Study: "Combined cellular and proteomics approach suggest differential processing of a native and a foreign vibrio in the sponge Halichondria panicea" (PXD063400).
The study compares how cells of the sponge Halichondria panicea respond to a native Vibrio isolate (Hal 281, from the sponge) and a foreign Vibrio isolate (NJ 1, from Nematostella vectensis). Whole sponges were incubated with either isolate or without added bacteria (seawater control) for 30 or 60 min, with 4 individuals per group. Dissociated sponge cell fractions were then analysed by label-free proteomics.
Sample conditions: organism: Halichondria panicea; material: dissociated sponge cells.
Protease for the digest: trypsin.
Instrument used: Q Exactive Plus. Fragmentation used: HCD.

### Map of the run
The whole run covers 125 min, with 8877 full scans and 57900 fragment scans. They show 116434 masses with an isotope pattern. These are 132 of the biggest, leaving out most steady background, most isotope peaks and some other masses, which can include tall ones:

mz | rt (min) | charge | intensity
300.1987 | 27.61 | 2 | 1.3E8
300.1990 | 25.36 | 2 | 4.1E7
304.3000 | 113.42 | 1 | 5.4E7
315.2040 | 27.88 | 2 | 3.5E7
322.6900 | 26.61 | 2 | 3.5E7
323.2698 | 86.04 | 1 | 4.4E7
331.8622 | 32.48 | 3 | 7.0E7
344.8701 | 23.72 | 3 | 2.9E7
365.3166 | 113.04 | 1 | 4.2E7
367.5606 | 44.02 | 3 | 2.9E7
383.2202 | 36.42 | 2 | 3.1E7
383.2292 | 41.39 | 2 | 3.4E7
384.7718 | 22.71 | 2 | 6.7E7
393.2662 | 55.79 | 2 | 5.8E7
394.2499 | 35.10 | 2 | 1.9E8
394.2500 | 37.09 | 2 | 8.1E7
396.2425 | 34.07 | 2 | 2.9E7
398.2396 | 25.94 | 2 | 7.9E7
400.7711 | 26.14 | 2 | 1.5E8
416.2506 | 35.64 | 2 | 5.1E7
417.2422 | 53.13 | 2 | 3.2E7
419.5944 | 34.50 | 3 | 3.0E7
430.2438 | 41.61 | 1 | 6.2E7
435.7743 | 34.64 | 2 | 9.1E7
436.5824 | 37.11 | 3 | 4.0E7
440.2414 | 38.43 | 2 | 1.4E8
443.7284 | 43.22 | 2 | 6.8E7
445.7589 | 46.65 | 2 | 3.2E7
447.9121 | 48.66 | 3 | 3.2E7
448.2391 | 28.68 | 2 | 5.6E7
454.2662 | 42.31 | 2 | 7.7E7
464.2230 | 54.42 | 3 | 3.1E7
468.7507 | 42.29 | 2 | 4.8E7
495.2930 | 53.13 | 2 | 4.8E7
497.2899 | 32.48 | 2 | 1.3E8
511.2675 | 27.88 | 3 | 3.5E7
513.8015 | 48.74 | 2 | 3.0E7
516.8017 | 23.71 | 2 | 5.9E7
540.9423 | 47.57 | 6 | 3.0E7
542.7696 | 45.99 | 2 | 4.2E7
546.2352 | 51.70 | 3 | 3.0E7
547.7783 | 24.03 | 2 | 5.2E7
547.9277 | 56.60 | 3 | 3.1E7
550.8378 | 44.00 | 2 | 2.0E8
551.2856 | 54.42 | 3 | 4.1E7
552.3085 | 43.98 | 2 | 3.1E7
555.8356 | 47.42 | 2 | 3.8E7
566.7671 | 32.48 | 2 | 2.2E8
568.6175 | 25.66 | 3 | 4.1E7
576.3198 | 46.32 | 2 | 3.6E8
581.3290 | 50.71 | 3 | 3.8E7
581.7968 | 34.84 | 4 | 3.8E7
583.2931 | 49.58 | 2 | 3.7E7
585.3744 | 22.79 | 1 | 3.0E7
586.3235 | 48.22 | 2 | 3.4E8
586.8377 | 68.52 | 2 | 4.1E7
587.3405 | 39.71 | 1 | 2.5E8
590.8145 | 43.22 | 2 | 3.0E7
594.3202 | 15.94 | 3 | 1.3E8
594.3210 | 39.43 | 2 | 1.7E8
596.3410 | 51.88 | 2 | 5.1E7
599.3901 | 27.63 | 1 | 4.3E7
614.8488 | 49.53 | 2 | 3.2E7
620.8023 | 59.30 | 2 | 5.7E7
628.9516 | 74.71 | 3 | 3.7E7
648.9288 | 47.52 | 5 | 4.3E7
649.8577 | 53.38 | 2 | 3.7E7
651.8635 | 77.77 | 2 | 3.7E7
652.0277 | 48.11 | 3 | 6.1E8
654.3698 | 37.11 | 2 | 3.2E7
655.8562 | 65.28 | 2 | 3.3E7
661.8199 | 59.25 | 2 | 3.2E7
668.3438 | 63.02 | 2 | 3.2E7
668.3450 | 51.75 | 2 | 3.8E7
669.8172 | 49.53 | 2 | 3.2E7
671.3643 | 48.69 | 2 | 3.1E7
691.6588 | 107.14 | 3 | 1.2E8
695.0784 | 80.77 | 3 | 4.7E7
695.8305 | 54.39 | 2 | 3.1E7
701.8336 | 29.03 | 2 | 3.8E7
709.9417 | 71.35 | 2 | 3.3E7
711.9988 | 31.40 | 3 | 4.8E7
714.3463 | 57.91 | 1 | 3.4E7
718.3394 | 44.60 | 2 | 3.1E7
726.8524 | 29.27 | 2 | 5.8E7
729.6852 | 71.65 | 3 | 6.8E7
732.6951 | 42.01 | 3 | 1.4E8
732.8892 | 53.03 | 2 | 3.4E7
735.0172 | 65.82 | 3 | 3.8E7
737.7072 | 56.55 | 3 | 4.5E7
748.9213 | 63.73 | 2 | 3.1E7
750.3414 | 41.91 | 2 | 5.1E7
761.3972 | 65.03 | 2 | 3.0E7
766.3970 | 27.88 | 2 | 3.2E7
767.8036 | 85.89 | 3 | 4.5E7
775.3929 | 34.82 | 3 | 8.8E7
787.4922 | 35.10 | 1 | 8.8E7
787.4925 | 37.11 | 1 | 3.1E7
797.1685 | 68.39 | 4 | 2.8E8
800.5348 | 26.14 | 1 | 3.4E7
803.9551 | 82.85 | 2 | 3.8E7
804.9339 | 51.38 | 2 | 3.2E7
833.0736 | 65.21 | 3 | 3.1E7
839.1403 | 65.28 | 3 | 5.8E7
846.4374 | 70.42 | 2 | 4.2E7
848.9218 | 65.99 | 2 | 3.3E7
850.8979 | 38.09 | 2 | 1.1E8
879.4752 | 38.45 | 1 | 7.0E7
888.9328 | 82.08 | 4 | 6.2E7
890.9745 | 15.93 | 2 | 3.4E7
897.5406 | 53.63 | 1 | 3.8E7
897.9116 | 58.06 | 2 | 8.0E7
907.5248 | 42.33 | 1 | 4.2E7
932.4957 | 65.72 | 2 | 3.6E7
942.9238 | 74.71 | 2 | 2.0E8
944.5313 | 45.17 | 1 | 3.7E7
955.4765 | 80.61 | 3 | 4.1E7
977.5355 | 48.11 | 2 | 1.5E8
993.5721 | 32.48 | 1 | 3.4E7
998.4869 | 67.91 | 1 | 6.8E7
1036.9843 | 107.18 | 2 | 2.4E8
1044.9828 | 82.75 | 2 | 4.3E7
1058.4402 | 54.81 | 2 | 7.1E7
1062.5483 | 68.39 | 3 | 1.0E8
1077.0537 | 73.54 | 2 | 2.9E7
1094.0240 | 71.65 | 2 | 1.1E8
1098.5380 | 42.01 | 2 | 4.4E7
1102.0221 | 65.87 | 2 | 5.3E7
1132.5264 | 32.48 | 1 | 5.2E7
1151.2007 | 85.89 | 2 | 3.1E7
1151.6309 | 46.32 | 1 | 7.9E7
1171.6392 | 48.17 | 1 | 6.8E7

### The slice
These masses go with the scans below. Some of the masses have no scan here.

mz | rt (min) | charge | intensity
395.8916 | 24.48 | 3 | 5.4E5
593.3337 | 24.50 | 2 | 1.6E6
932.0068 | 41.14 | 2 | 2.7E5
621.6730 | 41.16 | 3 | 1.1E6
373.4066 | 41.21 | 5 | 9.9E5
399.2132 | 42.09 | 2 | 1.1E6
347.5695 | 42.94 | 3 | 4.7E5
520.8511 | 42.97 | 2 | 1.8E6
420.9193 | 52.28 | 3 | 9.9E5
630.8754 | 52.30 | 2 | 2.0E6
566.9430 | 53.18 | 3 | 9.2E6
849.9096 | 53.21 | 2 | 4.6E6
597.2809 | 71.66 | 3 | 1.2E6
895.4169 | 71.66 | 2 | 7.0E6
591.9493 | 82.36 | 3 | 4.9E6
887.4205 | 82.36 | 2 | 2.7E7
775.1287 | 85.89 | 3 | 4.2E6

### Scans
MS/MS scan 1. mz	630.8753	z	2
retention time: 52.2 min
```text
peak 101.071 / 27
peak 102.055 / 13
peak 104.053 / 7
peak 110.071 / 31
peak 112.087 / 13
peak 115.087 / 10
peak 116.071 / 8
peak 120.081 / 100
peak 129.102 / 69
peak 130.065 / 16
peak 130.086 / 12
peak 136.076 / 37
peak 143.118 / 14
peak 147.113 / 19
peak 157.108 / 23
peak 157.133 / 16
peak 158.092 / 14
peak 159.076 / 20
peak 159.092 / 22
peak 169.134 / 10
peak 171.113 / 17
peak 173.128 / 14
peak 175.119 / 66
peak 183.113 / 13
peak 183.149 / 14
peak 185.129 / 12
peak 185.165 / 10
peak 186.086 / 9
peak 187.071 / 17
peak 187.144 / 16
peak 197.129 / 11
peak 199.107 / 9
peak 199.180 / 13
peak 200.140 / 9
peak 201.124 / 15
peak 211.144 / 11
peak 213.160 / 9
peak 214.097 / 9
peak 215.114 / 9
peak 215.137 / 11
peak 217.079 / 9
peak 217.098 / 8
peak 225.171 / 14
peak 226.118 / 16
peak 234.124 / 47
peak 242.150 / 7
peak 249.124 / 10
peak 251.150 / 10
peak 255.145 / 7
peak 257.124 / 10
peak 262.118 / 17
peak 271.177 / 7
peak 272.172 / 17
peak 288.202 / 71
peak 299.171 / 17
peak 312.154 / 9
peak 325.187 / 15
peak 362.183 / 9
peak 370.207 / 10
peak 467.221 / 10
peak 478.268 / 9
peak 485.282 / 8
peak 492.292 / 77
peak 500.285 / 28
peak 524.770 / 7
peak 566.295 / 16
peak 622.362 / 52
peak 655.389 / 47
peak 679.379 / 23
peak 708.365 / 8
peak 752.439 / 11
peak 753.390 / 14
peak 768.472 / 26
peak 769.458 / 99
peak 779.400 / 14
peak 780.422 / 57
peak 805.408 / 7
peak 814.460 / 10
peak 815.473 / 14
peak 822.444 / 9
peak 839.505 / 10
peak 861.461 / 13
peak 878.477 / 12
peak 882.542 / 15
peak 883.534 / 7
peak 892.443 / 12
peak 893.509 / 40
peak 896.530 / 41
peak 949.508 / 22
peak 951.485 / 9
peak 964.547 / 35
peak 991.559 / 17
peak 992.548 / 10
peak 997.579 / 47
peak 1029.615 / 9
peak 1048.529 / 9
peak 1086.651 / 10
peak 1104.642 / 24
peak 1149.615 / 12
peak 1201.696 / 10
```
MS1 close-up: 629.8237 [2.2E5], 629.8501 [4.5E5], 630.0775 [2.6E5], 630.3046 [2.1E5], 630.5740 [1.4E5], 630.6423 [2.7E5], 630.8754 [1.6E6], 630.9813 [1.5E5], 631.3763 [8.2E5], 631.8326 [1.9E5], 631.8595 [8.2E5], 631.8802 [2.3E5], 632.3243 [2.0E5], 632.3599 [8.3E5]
Assignments:
m/z 175.119: y1
m/z 492.292: y4
m/z 708.365: y6
m/z 779.400: y7
m/z 878.477: y8
m/z 991.559: y9
m/z 1104.642: y10
m/z 769.458: b7
m/z 882.542: b8
m/z 1029.615: b9
m/z 157.108: y1-18
m/z 158.092: y1-17
m/z 215.114: y2-17
m/z 362.183: y3-17
m/z 861.461: y8-17
m/z 752.439: b7-17
m/z 622.362: precursor-17^2+
m/z 112.087: imm(R-17)
m/z 120.081: imm(F)
Match: RILVATDLFGR
Assignment confidence: near certain

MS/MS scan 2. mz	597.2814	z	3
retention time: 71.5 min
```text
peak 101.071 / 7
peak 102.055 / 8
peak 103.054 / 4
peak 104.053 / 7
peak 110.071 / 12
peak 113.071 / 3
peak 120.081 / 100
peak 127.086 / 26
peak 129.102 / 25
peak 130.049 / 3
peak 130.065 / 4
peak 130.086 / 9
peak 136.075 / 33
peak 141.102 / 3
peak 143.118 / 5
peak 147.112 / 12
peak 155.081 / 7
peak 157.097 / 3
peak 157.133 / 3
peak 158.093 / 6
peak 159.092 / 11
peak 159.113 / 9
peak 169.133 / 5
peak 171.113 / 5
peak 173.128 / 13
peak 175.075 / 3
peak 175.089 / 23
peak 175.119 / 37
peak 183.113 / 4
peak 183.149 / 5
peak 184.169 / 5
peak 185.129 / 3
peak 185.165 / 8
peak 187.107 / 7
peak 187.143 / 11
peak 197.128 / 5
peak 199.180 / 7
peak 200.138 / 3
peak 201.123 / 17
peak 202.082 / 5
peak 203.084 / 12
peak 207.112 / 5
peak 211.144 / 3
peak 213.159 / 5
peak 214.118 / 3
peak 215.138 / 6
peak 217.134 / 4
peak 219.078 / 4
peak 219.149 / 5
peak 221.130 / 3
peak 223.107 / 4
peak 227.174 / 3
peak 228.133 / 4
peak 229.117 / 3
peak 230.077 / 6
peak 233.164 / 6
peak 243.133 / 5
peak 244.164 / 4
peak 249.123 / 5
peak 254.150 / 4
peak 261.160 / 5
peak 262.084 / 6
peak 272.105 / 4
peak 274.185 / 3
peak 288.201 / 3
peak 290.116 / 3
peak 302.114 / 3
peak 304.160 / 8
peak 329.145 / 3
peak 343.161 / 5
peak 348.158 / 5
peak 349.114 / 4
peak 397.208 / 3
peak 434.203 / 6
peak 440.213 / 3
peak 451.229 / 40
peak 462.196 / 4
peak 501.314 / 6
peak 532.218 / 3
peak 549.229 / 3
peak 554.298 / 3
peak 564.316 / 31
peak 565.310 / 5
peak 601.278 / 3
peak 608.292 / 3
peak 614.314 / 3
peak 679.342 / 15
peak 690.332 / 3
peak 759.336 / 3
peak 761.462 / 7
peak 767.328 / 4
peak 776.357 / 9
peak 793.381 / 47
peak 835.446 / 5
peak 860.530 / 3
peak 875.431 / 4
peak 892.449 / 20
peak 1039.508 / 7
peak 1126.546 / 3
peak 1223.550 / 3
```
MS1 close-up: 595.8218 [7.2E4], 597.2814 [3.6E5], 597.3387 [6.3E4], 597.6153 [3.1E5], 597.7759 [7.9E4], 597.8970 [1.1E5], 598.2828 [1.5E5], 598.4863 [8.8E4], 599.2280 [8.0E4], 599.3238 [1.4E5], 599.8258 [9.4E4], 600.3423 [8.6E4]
Assignments:
m/z 175.119: y1
m/z 304.160: y2
m/z 451.229: y3
m/z 564.316: y4
m/z 679.342: y5
m/z 793.381: y6
m/z 892.449: y7
m/z 1039.508: y8
m/z 1126.546: y9
m/z 203.084: b2
m/z 290.116: b3
m/z 158.093: y1-17
m/z 434.203: y3-17
m/z 776.357: y6-17
m/z 875.431: y7-17
m/z 1223.550: y10-17
m/z 272.105: b3-18
m/z 532.218: b5-18
m/z 175.089: a2
m/z 173.128: internal-SI-28
m/z 183.113: internal-SI-18
m/z 201.123: internal-SI
m/z 202.082: internal-NS
m/z 214.118: internal-VN
m/z 219.078: internal-MS
m/z 229.117: internal-DI
m/z 230.077: internal-ND
m/z 233.164: internal-IF-28
m/z 261.160: internal-IF
m/z 262.084: internal-M(ox)N
m/z 329.145: internal-VND
m/z 343.161: internal-NDI
m/z 348.158: internal-SIM(ox)
m/z 349.114: internal-M(ox)NS
m/z 102.055: imm(E)
m/z 104.053: imm(M)
m/z 120.081: imm(F)
Match: AMSIM(ox)NSFVNDIFER
Assignment confidence: near certain

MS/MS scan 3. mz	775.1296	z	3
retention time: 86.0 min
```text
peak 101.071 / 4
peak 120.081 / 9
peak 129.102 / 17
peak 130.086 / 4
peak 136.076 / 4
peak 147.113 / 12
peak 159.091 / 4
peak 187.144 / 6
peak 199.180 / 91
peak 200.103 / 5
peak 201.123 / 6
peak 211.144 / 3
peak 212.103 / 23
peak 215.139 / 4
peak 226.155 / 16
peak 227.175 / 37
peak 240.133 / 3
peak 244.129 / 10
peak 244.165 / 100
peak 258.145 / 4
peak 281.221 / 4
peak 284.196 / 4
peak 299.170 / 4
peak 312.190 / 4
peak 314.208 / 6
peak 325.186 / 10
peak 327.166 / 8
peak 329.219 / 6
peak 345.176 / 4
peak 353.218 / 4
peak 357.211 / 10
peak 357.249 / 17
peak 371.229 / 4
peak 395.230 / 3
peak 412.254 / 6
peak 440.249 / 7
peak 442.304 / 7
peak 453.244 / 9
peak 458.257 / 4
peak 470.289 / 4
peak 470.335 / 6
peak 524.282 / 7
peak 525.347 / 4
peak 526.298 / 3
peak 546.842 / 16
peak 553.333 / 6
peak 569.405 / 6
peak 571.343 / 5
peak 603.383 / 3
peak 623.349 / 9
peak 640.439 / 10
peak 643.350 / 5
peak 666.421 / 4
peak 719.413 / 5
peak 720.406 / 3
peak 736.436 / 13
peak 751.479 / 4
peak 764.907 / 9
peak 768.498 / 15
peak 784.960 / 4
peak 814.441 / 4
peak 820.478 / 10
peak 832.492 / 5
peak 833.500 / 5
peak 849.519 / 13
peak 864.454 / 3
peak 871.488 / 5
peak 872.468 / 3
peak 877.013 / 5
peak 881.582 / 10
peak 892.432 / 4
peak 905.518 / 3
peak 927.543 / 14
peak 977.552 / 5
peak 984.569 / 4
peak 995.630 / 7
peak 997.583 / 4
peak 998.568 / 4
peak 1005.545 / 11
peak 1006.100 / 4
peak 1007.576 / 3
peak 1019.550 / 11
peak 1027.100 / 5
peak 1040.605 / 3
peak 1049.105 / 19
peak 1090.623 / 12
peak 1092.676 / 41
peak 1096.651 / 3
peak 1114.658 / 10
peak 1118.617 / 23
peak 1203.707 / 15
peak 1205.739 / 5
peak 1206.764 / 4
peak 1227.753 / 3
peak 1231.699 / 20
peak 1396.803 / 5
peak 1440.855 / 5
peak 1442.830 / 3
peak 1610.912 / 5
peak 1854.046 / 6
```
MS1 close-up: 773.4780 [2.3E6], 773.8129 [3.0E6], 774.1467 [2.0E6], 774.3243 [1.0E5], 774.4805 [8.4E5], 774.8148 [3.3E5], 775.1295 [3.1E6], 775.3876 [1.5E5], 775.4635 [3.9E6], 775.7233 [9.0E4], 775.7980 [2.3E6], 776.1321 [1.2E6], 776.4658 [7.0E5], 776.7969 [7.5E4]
Assignments:
m/z 147.113: y1
m/z 244.165: y2
m/z 357.249: y3
m/z 470.335: y4
m/z 569.405: y5
m/z 553.333: y10^2+
m/z 1049.105: y21^2+
m/z 227.175: b2
m/z 1854.046: b19
m/z 1040.605: b21^2+
m/z 129.102: y1-18
m/z 130.086: y1-17
m/z 226.155: y2-18
m/z 1096.651: y22-18^2+
m/z 199.180: a2
m/z 240.133: internal-GVT-18
m/z 258.145: internal-GVT
m/z 314.208: internal-VTI
m/z 325.186: internal-INP
m/z 371.229: internal-GVTI
Match: LLHGVTIASGGVLPN(deam)INPVLLPK
Assignment confidence: long shot
Other candidates: LLHGVTIASGGVLPNIN(deam)PVLLPK (long shot)
The site of the modification is ambiguous.

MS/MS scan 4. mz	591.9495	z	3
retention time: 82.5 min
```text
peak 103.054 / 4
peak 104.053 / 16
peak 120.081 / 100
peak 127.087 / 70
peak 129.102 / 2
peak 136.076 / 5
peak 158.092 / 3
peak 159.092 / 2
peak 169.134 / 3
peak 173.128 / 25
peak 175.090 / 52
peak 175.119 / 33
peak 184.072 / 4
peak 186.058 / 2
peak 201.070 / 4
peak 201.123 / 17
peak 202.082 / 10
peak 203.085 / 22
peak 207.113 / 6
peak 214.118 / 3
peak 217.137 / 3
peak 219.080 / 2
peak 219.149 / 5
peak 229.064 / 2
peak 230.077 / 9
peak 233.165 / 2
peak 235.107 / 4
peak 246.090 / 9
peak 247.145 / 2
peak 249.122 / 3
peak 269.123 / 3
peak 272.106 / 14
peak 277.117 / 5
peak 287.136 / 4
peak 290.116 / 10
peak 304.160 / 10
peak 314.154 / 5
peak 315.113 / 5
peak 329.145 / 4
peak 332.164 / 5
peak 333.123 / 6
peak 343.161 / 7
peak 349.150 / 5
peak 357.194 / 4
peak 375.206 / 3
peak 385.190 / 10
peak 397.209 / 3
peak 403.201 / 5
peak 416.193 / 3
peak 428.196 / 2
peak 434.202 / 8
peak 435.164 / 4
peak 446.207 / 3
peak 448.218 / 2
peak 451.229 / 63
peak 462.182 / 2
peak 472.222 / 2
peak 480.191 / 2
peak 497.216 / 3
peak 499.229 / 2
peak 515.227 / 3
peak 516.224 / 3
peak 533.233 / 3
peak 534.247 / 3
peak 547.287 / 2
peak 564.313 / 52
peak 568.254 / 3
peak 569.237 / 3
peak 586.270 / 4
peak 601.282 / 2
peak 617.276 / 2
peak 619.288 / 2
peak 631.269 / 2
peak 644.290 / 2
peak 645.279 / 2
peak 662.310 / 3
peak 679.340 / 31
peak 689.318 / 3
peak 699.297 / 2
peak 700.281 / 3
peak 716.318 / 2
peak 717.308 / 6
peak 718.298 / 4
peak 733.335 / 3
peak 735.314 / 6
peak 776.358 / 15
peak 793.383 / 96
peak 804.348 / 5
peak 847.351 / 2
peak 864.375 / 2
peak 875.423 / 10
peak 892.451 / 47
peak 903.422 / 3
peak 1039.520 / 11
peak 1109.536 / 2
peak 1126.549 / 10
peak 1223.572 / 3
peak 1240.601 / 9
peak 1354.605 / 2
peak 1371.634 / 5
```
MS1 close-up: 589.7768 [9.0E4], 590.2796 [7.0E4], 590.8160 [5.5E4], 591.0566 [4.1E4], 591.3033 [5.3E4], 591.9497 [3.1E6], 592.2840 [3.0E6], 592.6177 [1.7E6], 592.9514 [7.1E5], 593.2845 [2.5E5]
Against scan 2, the neutral mass is about 16.00 Da lighter. Shared peaks include scan 2's y2, y3, y4, y5, y6, y7, y8 and y9.
Assignments:
m/z 175.119: y1
m/z 304.160: y2
m/z 451.229: y3
m/z 564.313: y4
m/z 679.340: y5
m/z 793.383: y6
m/z 892.451: y7
m/z 1039.520: y8
m/z 1126.549: y9
m/z 1240.601: y10
m/z 1371.634: y11
m/z 203.085: b2
m/z 290.116: b3
m/z 403.201: b4
m/z 735.314: b7
m/z 158.092: y1-17
m/z 287.136: y2-17
m/z 434.202: y3-17
m/z 547.287: y4-17
m/z 662.310: y5-17
m/z 776.358: y6-17
m/z 875.423: y7-17
m/z 1223.572: y10-17
m/z 1354.605: y11-17
m/z 272.106: b3-18
m/z 385.190: b4-18
m/z 717.308: b7-18
m/z 864.375: b8-18
m/z 175.090: a2
m/z 375.206: a4
m/z 586.270: precursor-17^3+
m/z 173.128: internal-SI-28
m/z 184.072: internal-NS-18
m/z 201.070: internal-MS-18
m/z 201.123: internal-SI
m/z 202.082: internal-NS
m/z 207.113: internal-SF-28
m/z 214.118: internal-VN
m/z 219.080: internal-MS
m/z 219.149: internal-FV-28
m/z 230.077: internal-ND
m/z 235.107: internal-SF
m/z 246.090: internal-MN
m/z 247.145: internal-FV
m/z 249.122: internal-FE-28
m/z 277.117: internal-FE
m/z 314.154: internal-MSI-18
m/z 315.113: internal-MNS-18
m/z 329.145: internal-VND
m/z 332.164: internal-MSI
m/z 333.123: internal-MNS
m/z 343.161: internal-NDI
m/z 349.150: internal-NSF
m/z 446.207: internal-SIMN
m/z 448.218: internal-NSFV
m/z 480.191: internal-MNSF
m/z 104.053: imm(M)
m/z 120.081: imm(F)
Match: AMSIMNSFVNDIFER
Assignment confidence: near certain

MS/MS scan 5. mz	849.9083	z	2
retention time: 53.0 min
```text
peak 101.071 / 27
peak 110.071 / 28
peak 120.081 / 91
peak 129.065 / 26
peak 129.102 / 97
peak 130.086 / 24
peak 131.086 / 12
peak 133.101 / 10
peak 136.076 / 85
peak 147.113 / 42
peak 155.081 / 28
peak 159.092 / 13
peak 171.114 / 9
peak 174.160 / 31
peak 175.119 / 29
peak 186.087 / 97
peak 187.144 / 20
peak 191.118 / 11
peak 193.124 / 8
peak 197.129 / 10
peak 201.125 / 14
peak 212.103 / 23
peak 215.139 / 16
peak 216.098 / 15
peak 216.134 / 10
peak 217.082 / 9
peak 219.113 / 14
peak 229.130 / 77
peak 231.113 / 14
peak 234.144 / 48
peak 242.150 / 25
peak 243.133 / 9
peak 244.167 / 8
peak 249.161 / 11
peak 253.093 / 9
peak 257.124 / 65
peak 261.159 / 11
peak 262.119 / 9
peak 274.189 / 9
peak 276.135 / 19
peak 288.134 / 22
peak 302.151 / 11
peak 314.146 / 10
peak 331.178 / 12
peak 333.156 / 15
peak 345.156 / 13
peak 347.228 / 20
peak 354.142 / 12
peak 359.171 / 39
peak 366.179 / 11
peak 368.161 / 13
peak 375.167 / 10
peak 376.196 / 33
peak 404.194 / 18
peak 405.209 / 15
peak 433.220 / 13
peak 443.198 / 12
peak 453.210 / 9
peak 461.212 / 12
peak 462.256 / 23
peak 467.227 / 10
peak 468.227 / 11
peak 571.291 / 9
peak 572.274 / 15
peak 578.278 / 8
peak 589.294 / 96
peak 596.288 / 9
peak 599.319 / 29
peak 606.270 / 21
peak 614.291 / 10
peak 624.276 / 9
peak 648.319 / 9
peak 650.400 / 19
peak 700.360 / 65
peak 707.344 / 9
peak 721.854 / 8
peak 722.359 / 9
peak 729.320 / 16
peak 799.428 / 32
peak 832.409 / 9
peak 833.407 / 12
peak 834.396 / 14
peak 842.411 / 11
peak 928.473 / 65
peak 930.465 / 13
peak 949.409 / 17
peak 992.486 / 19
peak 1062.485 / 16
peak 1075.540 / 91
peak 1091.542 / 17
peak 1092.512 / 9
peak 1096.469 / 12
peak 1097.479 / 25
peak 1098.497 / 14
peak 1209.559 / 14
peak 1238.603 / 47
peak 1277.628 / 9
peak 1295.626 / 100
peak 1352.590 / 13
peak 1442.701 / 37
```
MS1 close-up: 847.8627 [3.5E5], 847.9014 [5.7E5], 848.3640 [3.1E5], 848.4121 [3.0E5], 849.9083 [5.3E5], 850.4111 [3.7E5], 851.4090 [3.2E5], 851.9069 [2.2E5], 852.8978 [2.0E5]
Assignments:
m/z 147.113: y1
m/z 234.144: y2
m/z 347.228: y3
m/z 462.256: y4
m/z 599.319: y5
m/z 700.360: y6
m/z 799.428: y7
m/z 928.473: y8
m/z 1075.540: y9
m/z 1238.603: y10
m/z 1295.626: y11
m/z 648.319: y11^2+
m/z 1442.701: y12
m/z 721.854: y12^2+
m/z 129.065: b2
m/z 186.087: b3
m/z 257.124: b4
m/z 404.194: b5
m/z 461.212: b6
m/z 624.276: b7
m/z 1352.590: b13
m/z 129.102: y1-18
m/z 130.086: y1-17
m/z 216.134: y2-18
m/z 1277.628: y11-18
m/z 443.198: b6-18
m/z 606.270: b7-18
m/z 101.071: a2
m/z 229.130: a4
m/z 376.196: a5
m/z 433.220: a6
m/z 191.118: internal-AF-28
m/z 201.125: internal-VT
m/z 219.113: internal-AF
m/z 253.093: internal-HD
m/z 276.135: internal-GAF
m/z 333.156: internal-GAFG
m/z 354.142: internal-THD
m/z 366.179: internal-HDI
m/z 368.161: internal-FGY
m/z 453.210: internal-VTHD
m/z 467.227: internal-EVTH
m/z 110.071: imm(H)
m/z 120.081: imm(F)
m/z 136.076: imm(Y)
m/z 722.359: y12^2+ iso1
Match: GAGAFGYFEVTHDISK
Assignment confidence: near certain

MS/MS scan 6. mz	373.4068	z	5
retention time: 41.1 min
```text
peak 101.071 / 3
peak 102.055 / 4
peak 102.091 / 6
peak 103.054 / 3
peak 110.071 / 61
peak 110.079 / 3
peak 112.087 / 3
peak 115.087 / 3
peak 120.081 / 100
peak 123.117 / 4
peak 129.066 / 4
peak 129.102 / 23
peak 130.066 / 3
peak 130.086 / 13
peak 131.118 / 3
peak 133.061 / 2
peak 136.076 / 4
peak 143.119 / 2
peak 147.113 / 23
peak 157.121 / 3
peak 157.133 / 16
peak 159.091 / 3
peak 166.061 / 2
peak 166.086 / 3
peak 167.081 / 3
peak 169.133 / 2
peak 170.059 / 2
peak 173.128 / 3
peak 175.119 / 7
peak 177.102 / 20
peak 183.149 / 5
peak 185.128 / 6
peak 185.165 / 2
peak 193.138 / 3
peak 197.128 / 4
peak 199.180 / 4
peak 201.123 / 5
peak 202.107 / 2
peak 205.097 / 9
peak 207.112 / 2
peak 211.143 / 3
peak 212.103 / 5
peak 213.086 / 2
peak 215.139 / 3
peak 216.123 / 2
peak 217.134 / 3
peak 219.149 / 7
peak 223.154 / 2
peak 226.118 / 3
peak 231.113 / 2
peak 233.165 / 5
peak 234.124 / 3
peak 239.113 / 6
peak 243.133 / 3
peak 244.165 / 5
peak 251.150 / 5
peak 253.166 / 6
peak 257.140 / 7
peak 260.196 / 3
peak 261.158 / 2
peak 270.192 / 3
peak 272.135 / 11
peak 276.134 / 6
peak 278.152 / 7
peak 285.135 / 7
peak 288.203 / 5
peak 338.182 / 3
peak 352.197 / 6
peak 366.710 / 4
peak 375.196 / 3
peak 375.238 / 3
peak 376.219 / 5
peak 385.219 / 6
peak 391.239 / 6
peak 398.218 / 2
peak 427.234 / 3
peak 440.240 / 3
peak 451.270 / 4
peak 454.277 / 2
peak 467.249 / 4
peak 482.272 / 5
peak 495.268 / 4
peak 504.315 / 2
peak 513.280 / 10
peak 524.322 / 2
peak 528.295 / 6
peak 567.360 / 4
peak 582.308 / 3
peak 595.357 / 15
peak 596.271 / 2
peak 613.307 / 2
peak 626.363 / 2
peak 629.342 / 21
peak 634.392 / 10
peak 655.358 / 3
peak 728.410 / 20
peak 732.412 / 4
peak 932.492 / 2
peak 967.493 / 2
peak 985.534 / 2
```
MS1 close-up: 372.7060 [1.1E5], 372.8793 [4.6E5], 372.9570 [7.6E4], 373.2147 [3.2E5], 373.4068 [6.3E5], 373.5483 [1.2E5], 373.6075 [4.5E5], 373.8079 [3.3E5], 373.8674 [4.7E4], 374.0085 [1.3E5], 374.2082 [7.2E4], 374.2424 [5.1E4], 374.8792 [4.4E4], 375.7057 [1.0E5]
Assignments:
m/z 147.113: y1
m/z 376.219: y3
m/z 513.280: y4
m/z 257.140: y4^2+
m/z 626.363: y5
m/z 270.192: b2
m/z 385.219: b3
m/z 482.272: b4
m/z 595.357: b5
m/z 732.412: b6
m/z 366.710: b6^2+
m/z 440.240: b7^2+
m/z 129.102: y1-18
m/z 130.086: y1-17
m/z 495.268: y4-18
m/z 967.493: y8-17
m/z 253.166: b2-17
m/z 454.277: a4
m/z 567.360: a5
m/z 183.149: internal-PI-28
m/z 211.143: internal-PI
m/z 212.103: internal-PN
m/z 213.086: internal-DP
m/z 223.154: internal-IH-28
m/z 233.165: internal-FI-28
m/z 239.113: internal-HT
m/z 251.150: internal-IH
m/z 261.158: internal-FI
m/z 272.135: internal-RD
m/z 285.135: internal-HF
m/z 352.197: internal-IHT
m/z 398.218: internal-IHF
m/z 101.071: imm(Q)
m/z 110.071: imm(H)
m/z 112.087: imm(R-17)
m/z 120.081: imm(F)
Match: IRDPIHFPNFIHTQK
Assignment confidence: near certain

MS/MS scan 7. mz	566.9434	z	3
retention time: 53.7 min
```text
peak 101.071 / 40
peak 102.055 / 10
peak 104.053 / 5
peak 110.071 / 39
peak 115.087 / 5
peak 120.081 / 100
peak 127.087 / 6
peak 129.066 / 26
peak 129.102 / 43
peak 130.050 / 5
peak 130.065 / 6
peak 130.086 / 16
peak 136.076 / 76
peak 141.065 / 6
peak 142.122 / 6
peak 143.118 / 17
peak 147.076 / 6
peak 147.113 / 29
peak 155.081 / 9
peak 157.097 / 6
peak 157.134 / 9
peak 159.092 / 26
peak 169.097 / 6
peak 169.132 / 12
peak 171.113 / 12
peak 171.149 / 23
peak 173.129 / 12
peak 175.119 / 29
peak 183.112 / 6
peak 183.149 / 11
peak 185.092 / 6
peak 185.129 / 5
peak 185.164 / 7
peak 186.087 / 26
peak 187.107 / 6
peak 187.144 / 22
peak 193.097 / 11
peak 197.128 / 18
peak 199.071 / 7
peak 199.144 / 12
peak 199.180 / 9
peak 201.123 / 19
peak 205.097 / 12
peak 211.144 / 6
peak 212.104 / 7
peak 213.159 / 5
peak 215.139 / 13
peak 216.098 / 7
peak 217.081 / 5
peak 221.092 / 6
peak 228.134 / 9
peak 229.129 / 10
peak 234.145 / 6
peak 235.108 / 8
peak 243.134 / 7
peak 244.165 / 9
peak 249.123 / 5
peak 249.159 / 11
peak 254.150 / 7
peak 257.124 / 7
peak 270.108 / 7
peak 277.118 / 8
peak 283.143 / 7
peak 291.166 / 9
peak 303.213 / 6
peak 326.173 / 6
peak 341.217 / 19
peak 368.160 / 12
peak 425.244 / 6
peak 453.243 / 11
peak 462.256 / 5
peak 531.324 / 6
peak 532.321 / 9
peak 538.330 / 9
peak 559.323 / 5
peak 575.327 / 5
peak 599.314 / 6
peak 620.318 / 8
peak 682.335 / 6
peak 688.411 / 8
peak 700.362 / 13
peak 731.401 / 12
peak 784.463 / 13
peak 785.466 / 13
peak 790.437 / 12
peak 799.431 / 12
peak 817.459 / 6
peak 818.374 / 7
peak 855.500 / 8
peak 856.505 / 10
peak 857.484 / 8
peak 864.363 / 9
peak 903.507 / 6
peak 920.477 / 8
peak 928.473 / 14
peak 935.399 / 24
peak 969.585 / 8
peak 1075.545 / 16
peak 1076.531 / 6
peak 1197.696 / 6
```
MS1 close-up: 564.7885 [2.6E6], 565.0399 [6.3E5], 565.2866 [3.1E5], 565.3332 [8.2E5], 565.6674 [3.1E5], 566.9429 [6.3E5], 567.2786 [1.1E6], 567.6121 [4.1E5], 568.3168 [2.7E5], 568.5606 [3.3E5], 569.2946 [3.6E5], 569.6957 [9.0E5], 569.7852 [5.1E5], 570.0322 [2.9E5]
The same neutral mass as scan 5, in a different charge state. Recurring here: scan 5's y1, y2, y4, y5, y6, y7, y8 and y9.
Assignments:
m/z 147.113: y1
m/z 234.145: y2
m/z 462.256: y4
m/z 599.314: y5
m/z 700.362: y6
m/z 799.431: y7
m/z 928.473: y8
m/z 1075.545: y9
m/z 129.066: b2
m/z 186.087: b3
m/z 257.124: b4
m/z 129.102: y1-18
m/z 130.086: y1-17
m/z 101.071: a2
m/z 229.129: a4
m/z 368.160: internal-FGY
m/z 102.055: imm(E)
m/z 110.071: imm(H)
m/z 120.081: imm(F)
m/z 136.076: imm(Y)
Match: GAGAFGYFEVTHDISK
Assignment confidence: near certain

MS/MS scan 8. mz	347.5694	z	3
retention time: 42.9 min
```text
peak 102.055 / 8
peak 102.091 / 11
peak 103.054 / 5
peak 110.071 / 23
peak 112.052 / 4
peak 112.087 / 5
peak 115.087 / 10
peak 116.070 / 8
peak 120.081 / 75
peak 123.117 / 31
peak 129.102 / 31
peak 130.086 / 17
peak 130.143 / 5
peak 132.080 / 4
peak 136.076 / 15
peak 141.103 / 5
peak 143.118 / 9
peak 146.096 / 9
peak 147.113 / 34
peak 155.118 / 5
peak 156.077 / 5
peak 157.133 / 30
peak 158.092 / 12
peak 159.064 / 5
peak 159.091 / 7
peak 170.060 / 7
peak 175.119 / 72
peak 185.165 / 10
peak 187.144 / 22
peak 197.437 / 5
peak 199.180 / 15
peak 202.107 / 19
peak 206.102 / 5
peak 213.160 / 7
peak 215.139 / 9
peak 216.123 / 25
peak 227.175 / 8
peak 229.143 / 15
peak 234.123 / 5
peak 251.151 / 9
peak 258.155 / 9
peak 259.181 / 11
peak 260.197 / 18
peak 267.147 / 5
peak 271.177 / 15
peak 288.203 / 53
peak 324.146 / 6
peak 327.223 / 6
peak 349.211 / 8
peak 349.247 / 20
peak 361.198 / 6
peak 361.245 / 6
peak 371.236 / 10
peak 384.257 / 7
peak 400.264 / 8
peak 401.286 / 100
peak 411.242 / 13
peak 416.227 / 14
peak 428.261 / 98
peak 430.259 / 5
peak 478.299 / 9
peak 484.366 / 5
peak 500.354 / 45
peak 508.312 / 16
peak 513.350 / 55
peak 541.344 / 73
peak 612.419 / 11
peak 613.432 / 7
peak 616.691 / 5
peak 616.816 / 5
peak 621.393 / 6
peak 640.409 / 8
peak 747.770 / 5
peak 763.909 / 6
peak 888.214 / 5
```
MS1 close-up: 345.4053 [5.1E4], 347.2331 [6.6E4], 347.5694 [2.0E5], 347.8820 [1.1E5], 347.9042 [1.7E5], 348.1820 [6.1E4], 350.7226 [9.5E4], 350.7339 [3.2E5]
Assignments:
m/z 175.119: y1
m/z 288.203: y2
m/z 401.286: y3
m/z 500.354: y4
m/z 258.155: b2
m/z 371.236: b3
m/z 428.261: b4
m/z 541.344: b5
m/z 271.177: b5^2+
m/z 640.409: b6
m/z 158.092: y1-17
m/z 384.257: y3-17
m/z 327.223: y6-17^2+
m/z 400.264: a4
m/z 513.350: a5
m/z 612.419: a6
m/z 185.165: internal-LV-28
m/z 187.144: internal-TL-28
m/z 199.180: internal-LL-28
m/z 213.160: internal-LV
m/z 215.139: internal-TL
m/z 227.175: internal-LL
m/z 112.087: imm(R-17)
Match: RTLGLVLLR
Assignment confidence: near certain

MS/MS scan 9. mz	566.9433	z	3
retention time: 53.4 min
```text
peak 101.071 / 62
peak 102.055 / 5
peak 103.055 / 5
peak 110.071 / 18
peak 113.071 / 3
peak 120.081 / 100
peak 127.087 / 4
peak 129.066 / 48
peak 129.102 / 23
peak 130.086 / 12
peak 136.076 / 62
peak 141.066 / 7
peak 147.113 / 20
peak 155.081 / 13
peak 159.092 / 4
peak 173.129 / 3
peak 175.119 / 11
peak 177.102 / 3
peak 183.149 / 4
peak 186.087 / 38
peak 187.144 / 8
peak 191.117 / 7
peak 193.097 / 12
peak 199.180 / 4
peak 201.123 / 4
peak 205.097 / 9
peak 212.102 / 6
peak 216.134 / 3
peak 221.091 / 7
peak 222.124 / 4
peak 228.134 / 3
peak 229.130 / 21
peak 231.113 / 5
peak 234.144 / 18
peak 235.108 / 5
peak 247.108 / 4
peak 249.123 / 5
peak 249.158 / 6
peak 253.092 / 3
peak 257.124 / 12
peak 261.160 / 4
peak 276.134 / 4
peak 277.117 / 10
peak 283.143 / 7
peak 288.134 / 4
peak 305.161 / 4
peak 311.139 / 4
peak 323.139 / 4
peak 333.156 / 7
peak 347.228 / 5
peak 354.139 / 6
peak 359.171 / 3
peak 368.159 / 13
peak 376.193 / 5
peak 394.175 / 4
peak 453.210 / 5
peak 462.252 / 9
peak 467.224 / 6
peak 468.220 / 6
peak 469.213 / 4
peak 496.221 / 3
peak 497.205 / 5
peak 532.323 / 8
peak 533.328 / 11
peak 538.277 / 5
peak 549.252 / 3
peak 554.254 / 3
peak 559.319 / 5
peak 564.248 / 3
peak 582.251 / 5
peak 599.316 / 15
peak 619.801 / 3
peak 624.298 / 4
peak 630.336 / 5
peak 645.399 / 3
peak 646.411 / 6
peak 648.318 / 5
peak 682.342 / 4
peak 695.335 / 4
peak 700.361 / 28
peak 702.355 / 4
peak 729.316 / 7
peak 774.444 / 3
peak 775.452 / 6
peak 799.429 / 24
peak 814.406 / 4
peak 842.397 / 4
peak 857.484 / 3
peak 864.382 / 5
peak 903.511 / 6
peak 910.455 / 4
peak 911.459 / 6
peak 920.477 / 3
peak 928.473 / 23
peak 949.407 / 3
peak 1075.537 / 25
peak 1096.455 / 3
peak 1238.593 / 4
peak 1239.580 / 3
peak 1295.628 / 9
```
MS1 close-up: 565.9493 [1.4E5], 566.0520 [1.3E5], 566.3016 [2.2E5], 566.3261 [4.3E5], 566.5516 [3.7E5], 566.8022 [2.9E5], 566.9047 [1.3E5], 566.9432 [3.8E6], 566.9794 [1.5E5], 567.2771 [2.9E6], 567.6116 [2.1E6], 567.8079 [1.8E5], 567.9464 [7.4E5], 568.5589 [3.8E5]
The same precursor as scan 7 and at about the same time. Recurring here: scan 7's y1, y2, y4, y5, y6, y7, y8 and y9.
Assignments:
m/z 147.113: y1
m/z 234.144: y2
m/z 347.228: y3
m/z 462.252: y4
m/z 599.316: y5
m/z 700.361: y6
m/z 799.429: y7
m/z 928.473: y8
m/z 1075.537: y9
m/z 538.277: y9^2+
m/z 1238.593: y10
m/z 619.801: y10^2+
m/z 1295.628: y11
m/z 648.318: y11^2+
m/z 129.066: b2
m/z 186.087: b3
m/z 257.124: b4
m/z 129.102: y1-18
m/z 130.086: y1-17
m/z 216.134: y2-18
m/z 910.455: y8-18
m/z 101.071: a2
m/z 229.130: a4
m/z 173.129: internal-VT-28
m/z 177.102: internal-FG-28
m/z 193.097: internal-GY-28
m/z 201.123: internal-VT
m/z 205.097: internal-FG
m/z 221.091: internal-GY
m/z 249.123: internal-FE-28
m/z 253.092: internal-HD
m/z 276.134: internal-GAF
m/z 277.117: internal-FE
m/z 283.143: internal-YF-28
m/z 311.139: internal-YF
m/z 333.156: internal-GAFG
m/z 354.139: internal-THD
m/z 368.159: internal-FGY
m/z 453.210: internal-VTHD
m/z 467.224: internal-EVTH
m/z 497.205: internal-GYFE
m/z 102.055: imm(E)
m/z 110.071: imm(H)
m/z 120.081: imm(F)
m/z 136.076: imm(Y)
Match: GAGAFGYFEVTHDISK
Assignment confidence: near certain

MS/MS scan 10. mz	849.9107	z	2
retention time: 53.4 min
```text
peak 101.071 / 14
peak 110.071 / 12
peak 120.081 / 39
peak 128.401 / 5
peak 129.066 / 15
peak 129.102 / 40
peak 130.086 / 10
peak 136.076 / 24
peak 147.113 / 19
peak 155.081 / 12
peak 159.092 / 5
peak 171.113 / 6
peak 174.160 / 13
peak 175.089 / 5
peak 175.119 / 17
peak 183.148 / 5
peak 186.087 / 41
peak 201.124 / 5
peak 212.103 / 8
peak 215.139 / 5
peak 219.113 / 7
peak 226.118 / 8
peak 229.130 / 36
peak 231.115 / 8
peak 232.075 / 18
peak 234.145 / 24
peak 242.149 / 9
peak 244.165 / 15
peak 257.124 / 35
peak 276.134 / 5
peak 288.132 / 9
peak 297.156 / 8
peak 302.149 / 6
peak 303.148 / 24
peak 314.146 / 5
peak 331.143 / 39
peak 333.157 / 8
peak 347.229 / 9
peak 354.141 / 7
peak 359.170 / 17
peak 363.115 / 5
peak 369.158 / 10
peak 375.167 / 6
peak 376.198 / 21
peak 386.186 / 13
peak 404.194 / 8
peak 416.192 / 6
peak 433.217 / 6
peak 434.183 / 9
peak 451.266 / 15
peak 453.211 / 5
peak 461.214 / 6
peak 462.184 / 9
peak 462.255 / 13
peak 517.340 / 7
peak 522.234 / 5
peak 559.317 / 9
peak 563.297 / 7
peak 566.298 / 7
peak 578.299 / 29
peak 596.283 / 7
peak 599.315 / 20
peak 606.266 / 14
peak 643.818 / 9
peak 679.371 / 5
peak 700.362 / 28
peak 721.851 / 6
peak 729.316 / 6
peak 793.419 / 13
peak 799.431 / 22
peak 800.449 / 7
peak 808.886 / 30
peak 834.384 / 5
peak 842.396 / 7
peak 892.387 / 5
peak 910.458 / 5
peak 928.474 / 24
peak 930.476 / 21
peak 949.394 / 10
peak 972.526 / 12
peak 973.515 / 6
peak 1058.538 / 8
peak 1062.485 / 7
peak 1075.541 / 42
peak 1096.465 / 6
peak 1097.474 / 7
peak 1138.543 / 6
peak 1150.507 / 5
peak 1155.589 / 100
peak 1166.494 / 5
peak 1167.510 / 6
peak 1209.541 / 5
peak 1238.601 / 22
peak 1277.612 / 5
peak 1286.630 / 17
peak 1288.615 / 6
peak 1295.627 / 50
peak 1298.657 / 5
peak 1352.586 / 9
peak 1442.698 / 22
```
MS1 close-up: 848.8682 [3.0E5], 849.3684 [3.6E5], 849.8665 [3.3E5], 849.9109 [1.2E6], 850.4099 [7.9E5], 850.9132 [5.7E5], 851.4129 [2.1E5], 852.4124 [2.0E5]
Same neutral mass as scan 9, in a different charge state and at about the same time. Recurring here: that scan's y4, y5, y6, y7, y8, y9, y10 and y11.
Assignments:
m/z 147.113: y1
m/z 234.145: y2
m/z 347.229: y3
m/z 462.255: y4
m/z 599.315: y5
m/z 700.362: y6
m/z 799.431: y7
m/z 928.474: y8
m/z 1075.541: y9
m/z 1238.601: y10
m/z 1295.627: y11
m/z 1442.698: y12
m/z 721.851: y12^2+
m/z 129.066: b2
m/z 186.087: b3
m/z 257.124: b4
m/z 404.194: b5
m/z 461.214: b6
m/z 1352.586: b13
m/z 129.102: y1-18
m/z 130.086: y1-17
m/z 910.458: y8-18
m/z 1277.612: y11-18
m/z 386.186: b5-18
m/z 606.266: b7-18
m/z 101.071: a2
m/z 229.130: a4
m/z 376.198: a5
m/z 433.217: a6
m/z 276.134: internal-GAF
m/z 333.157: internal-GAFG
m/z 354.141: internal-THD
m/z 453.211: internal-VTHD
m/z 110.071: imm(H)
m/z 120.081: imm(F)
m/z 136.076: imm(Y)
Match: GAGAFGYFEVTHDISK
Assignment confidence: near certain

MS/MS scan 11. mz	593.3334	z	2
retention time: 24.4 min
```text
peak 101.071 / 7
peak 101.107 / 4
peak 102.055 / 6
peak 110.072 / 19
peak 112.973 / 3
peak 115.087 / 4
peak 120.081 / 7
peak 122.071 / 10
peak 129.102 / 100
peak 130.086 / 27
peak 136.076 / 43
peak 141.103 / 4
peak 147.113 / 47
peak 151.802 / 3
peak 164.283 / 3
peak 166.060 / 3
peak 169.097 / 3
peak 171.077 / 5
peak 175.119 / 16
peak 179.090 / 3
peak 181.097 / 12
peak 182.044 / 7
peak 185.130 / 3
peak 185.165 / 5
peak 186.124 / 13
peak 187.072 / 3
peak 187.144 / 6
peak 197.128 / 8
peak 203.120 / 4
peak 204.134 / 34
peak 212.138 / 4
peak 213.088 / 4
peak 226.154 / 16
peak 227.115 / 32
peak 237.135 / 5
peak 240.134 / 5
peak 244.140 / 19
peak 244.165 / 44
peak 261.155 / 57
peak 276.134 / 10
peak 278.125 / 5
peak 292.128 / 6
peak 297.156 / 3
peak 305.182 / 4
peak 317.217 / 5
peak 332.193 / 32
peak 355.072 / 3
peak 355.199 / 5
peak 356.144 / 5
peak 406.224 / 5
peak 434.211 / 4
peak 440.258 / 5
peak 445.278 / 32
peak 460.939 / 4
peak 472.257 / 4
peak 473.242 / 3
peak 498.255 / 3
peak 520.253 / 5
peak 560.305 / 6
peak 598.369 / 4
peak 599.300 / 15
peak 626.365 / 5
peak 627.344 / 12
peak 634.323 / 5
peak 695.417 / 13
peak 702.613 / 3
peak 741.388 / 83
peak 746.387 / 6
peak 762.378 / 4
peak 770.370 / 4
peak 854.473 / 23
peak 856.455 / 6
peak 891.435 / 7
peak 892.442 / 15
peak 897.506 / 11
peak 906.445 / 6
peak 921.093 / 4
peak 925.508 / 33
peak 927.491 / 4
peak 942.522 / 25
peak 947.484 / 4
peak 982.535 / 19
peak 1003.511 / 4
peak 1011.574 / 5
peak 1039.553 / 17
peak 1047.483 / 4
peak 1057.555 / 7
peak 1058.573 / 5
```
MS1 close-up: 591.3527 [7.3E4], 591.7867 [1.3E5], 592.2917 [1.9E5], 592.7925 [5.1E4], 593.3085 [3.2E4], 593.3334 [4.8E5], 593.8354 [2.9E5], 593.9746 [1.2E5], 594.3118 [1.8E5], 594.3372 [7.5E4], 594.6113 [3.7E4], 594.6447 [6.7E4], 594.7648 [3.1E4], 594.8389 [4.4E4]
Assignments:
m/z 147.113: y1
m/z 261.155: y2
m/z 332.193: y3
m/z 445.278: y4
m/z 560.305: y5
m/z 185.130: b2
m/z 626.365: b7
m/z 741.388: b8
m/z 854.473: b9
m/z 925.508: b10
m/z 1039.553: b11
m/z 129.102: y1-18
m/z 130.086: y1-17
m/z 856.455: y8-17
m/z 598.369: a7
m/z 101.107: imm(K)
Match: ALAGNKADLANK
Assignment confidence: near certain

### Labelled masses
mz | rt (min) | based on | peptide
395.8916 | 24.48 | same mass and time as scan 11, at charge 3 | ALAGNKADLANK
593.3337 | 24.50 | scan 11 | ALAGNKADLANK
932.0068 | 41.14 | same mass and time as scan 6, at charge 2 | IRDPIHFPNFIHTQK
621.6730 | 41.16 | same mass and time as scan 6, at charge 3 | IRDPIHFPNFIHTQK
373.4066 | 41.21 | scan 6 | IRDPIHFPNFIHTQK
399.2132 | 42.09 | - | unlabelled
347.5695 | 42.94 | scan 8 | RTLGLVLLR
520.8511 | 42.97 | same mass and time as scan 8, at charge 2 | RTLGLVLLR
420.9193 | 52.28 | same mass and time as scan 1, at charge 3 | RILVATDLFGR
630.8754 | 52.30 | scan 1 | RILVATDLFGR
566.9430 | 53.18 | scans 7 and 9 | GAGAFGYFEVTHDISK
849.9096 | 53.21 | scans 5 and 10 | GAGAFGYFEVTHDISK
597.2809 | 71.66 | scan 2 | AMSIM(ox)NSFVNDIFER
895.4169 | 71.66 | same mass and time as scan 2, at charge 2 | AMSIM(ox)NSFVNDIFER
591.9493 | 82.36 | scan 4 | AMSIMNSFVNDIFER
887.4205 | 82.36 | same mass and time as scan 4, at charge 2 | AMSIMNSFVNDIFER
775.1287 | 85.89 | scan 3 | LLHGVTIASGGVLPN(deam)INPVLLPK (only a guess)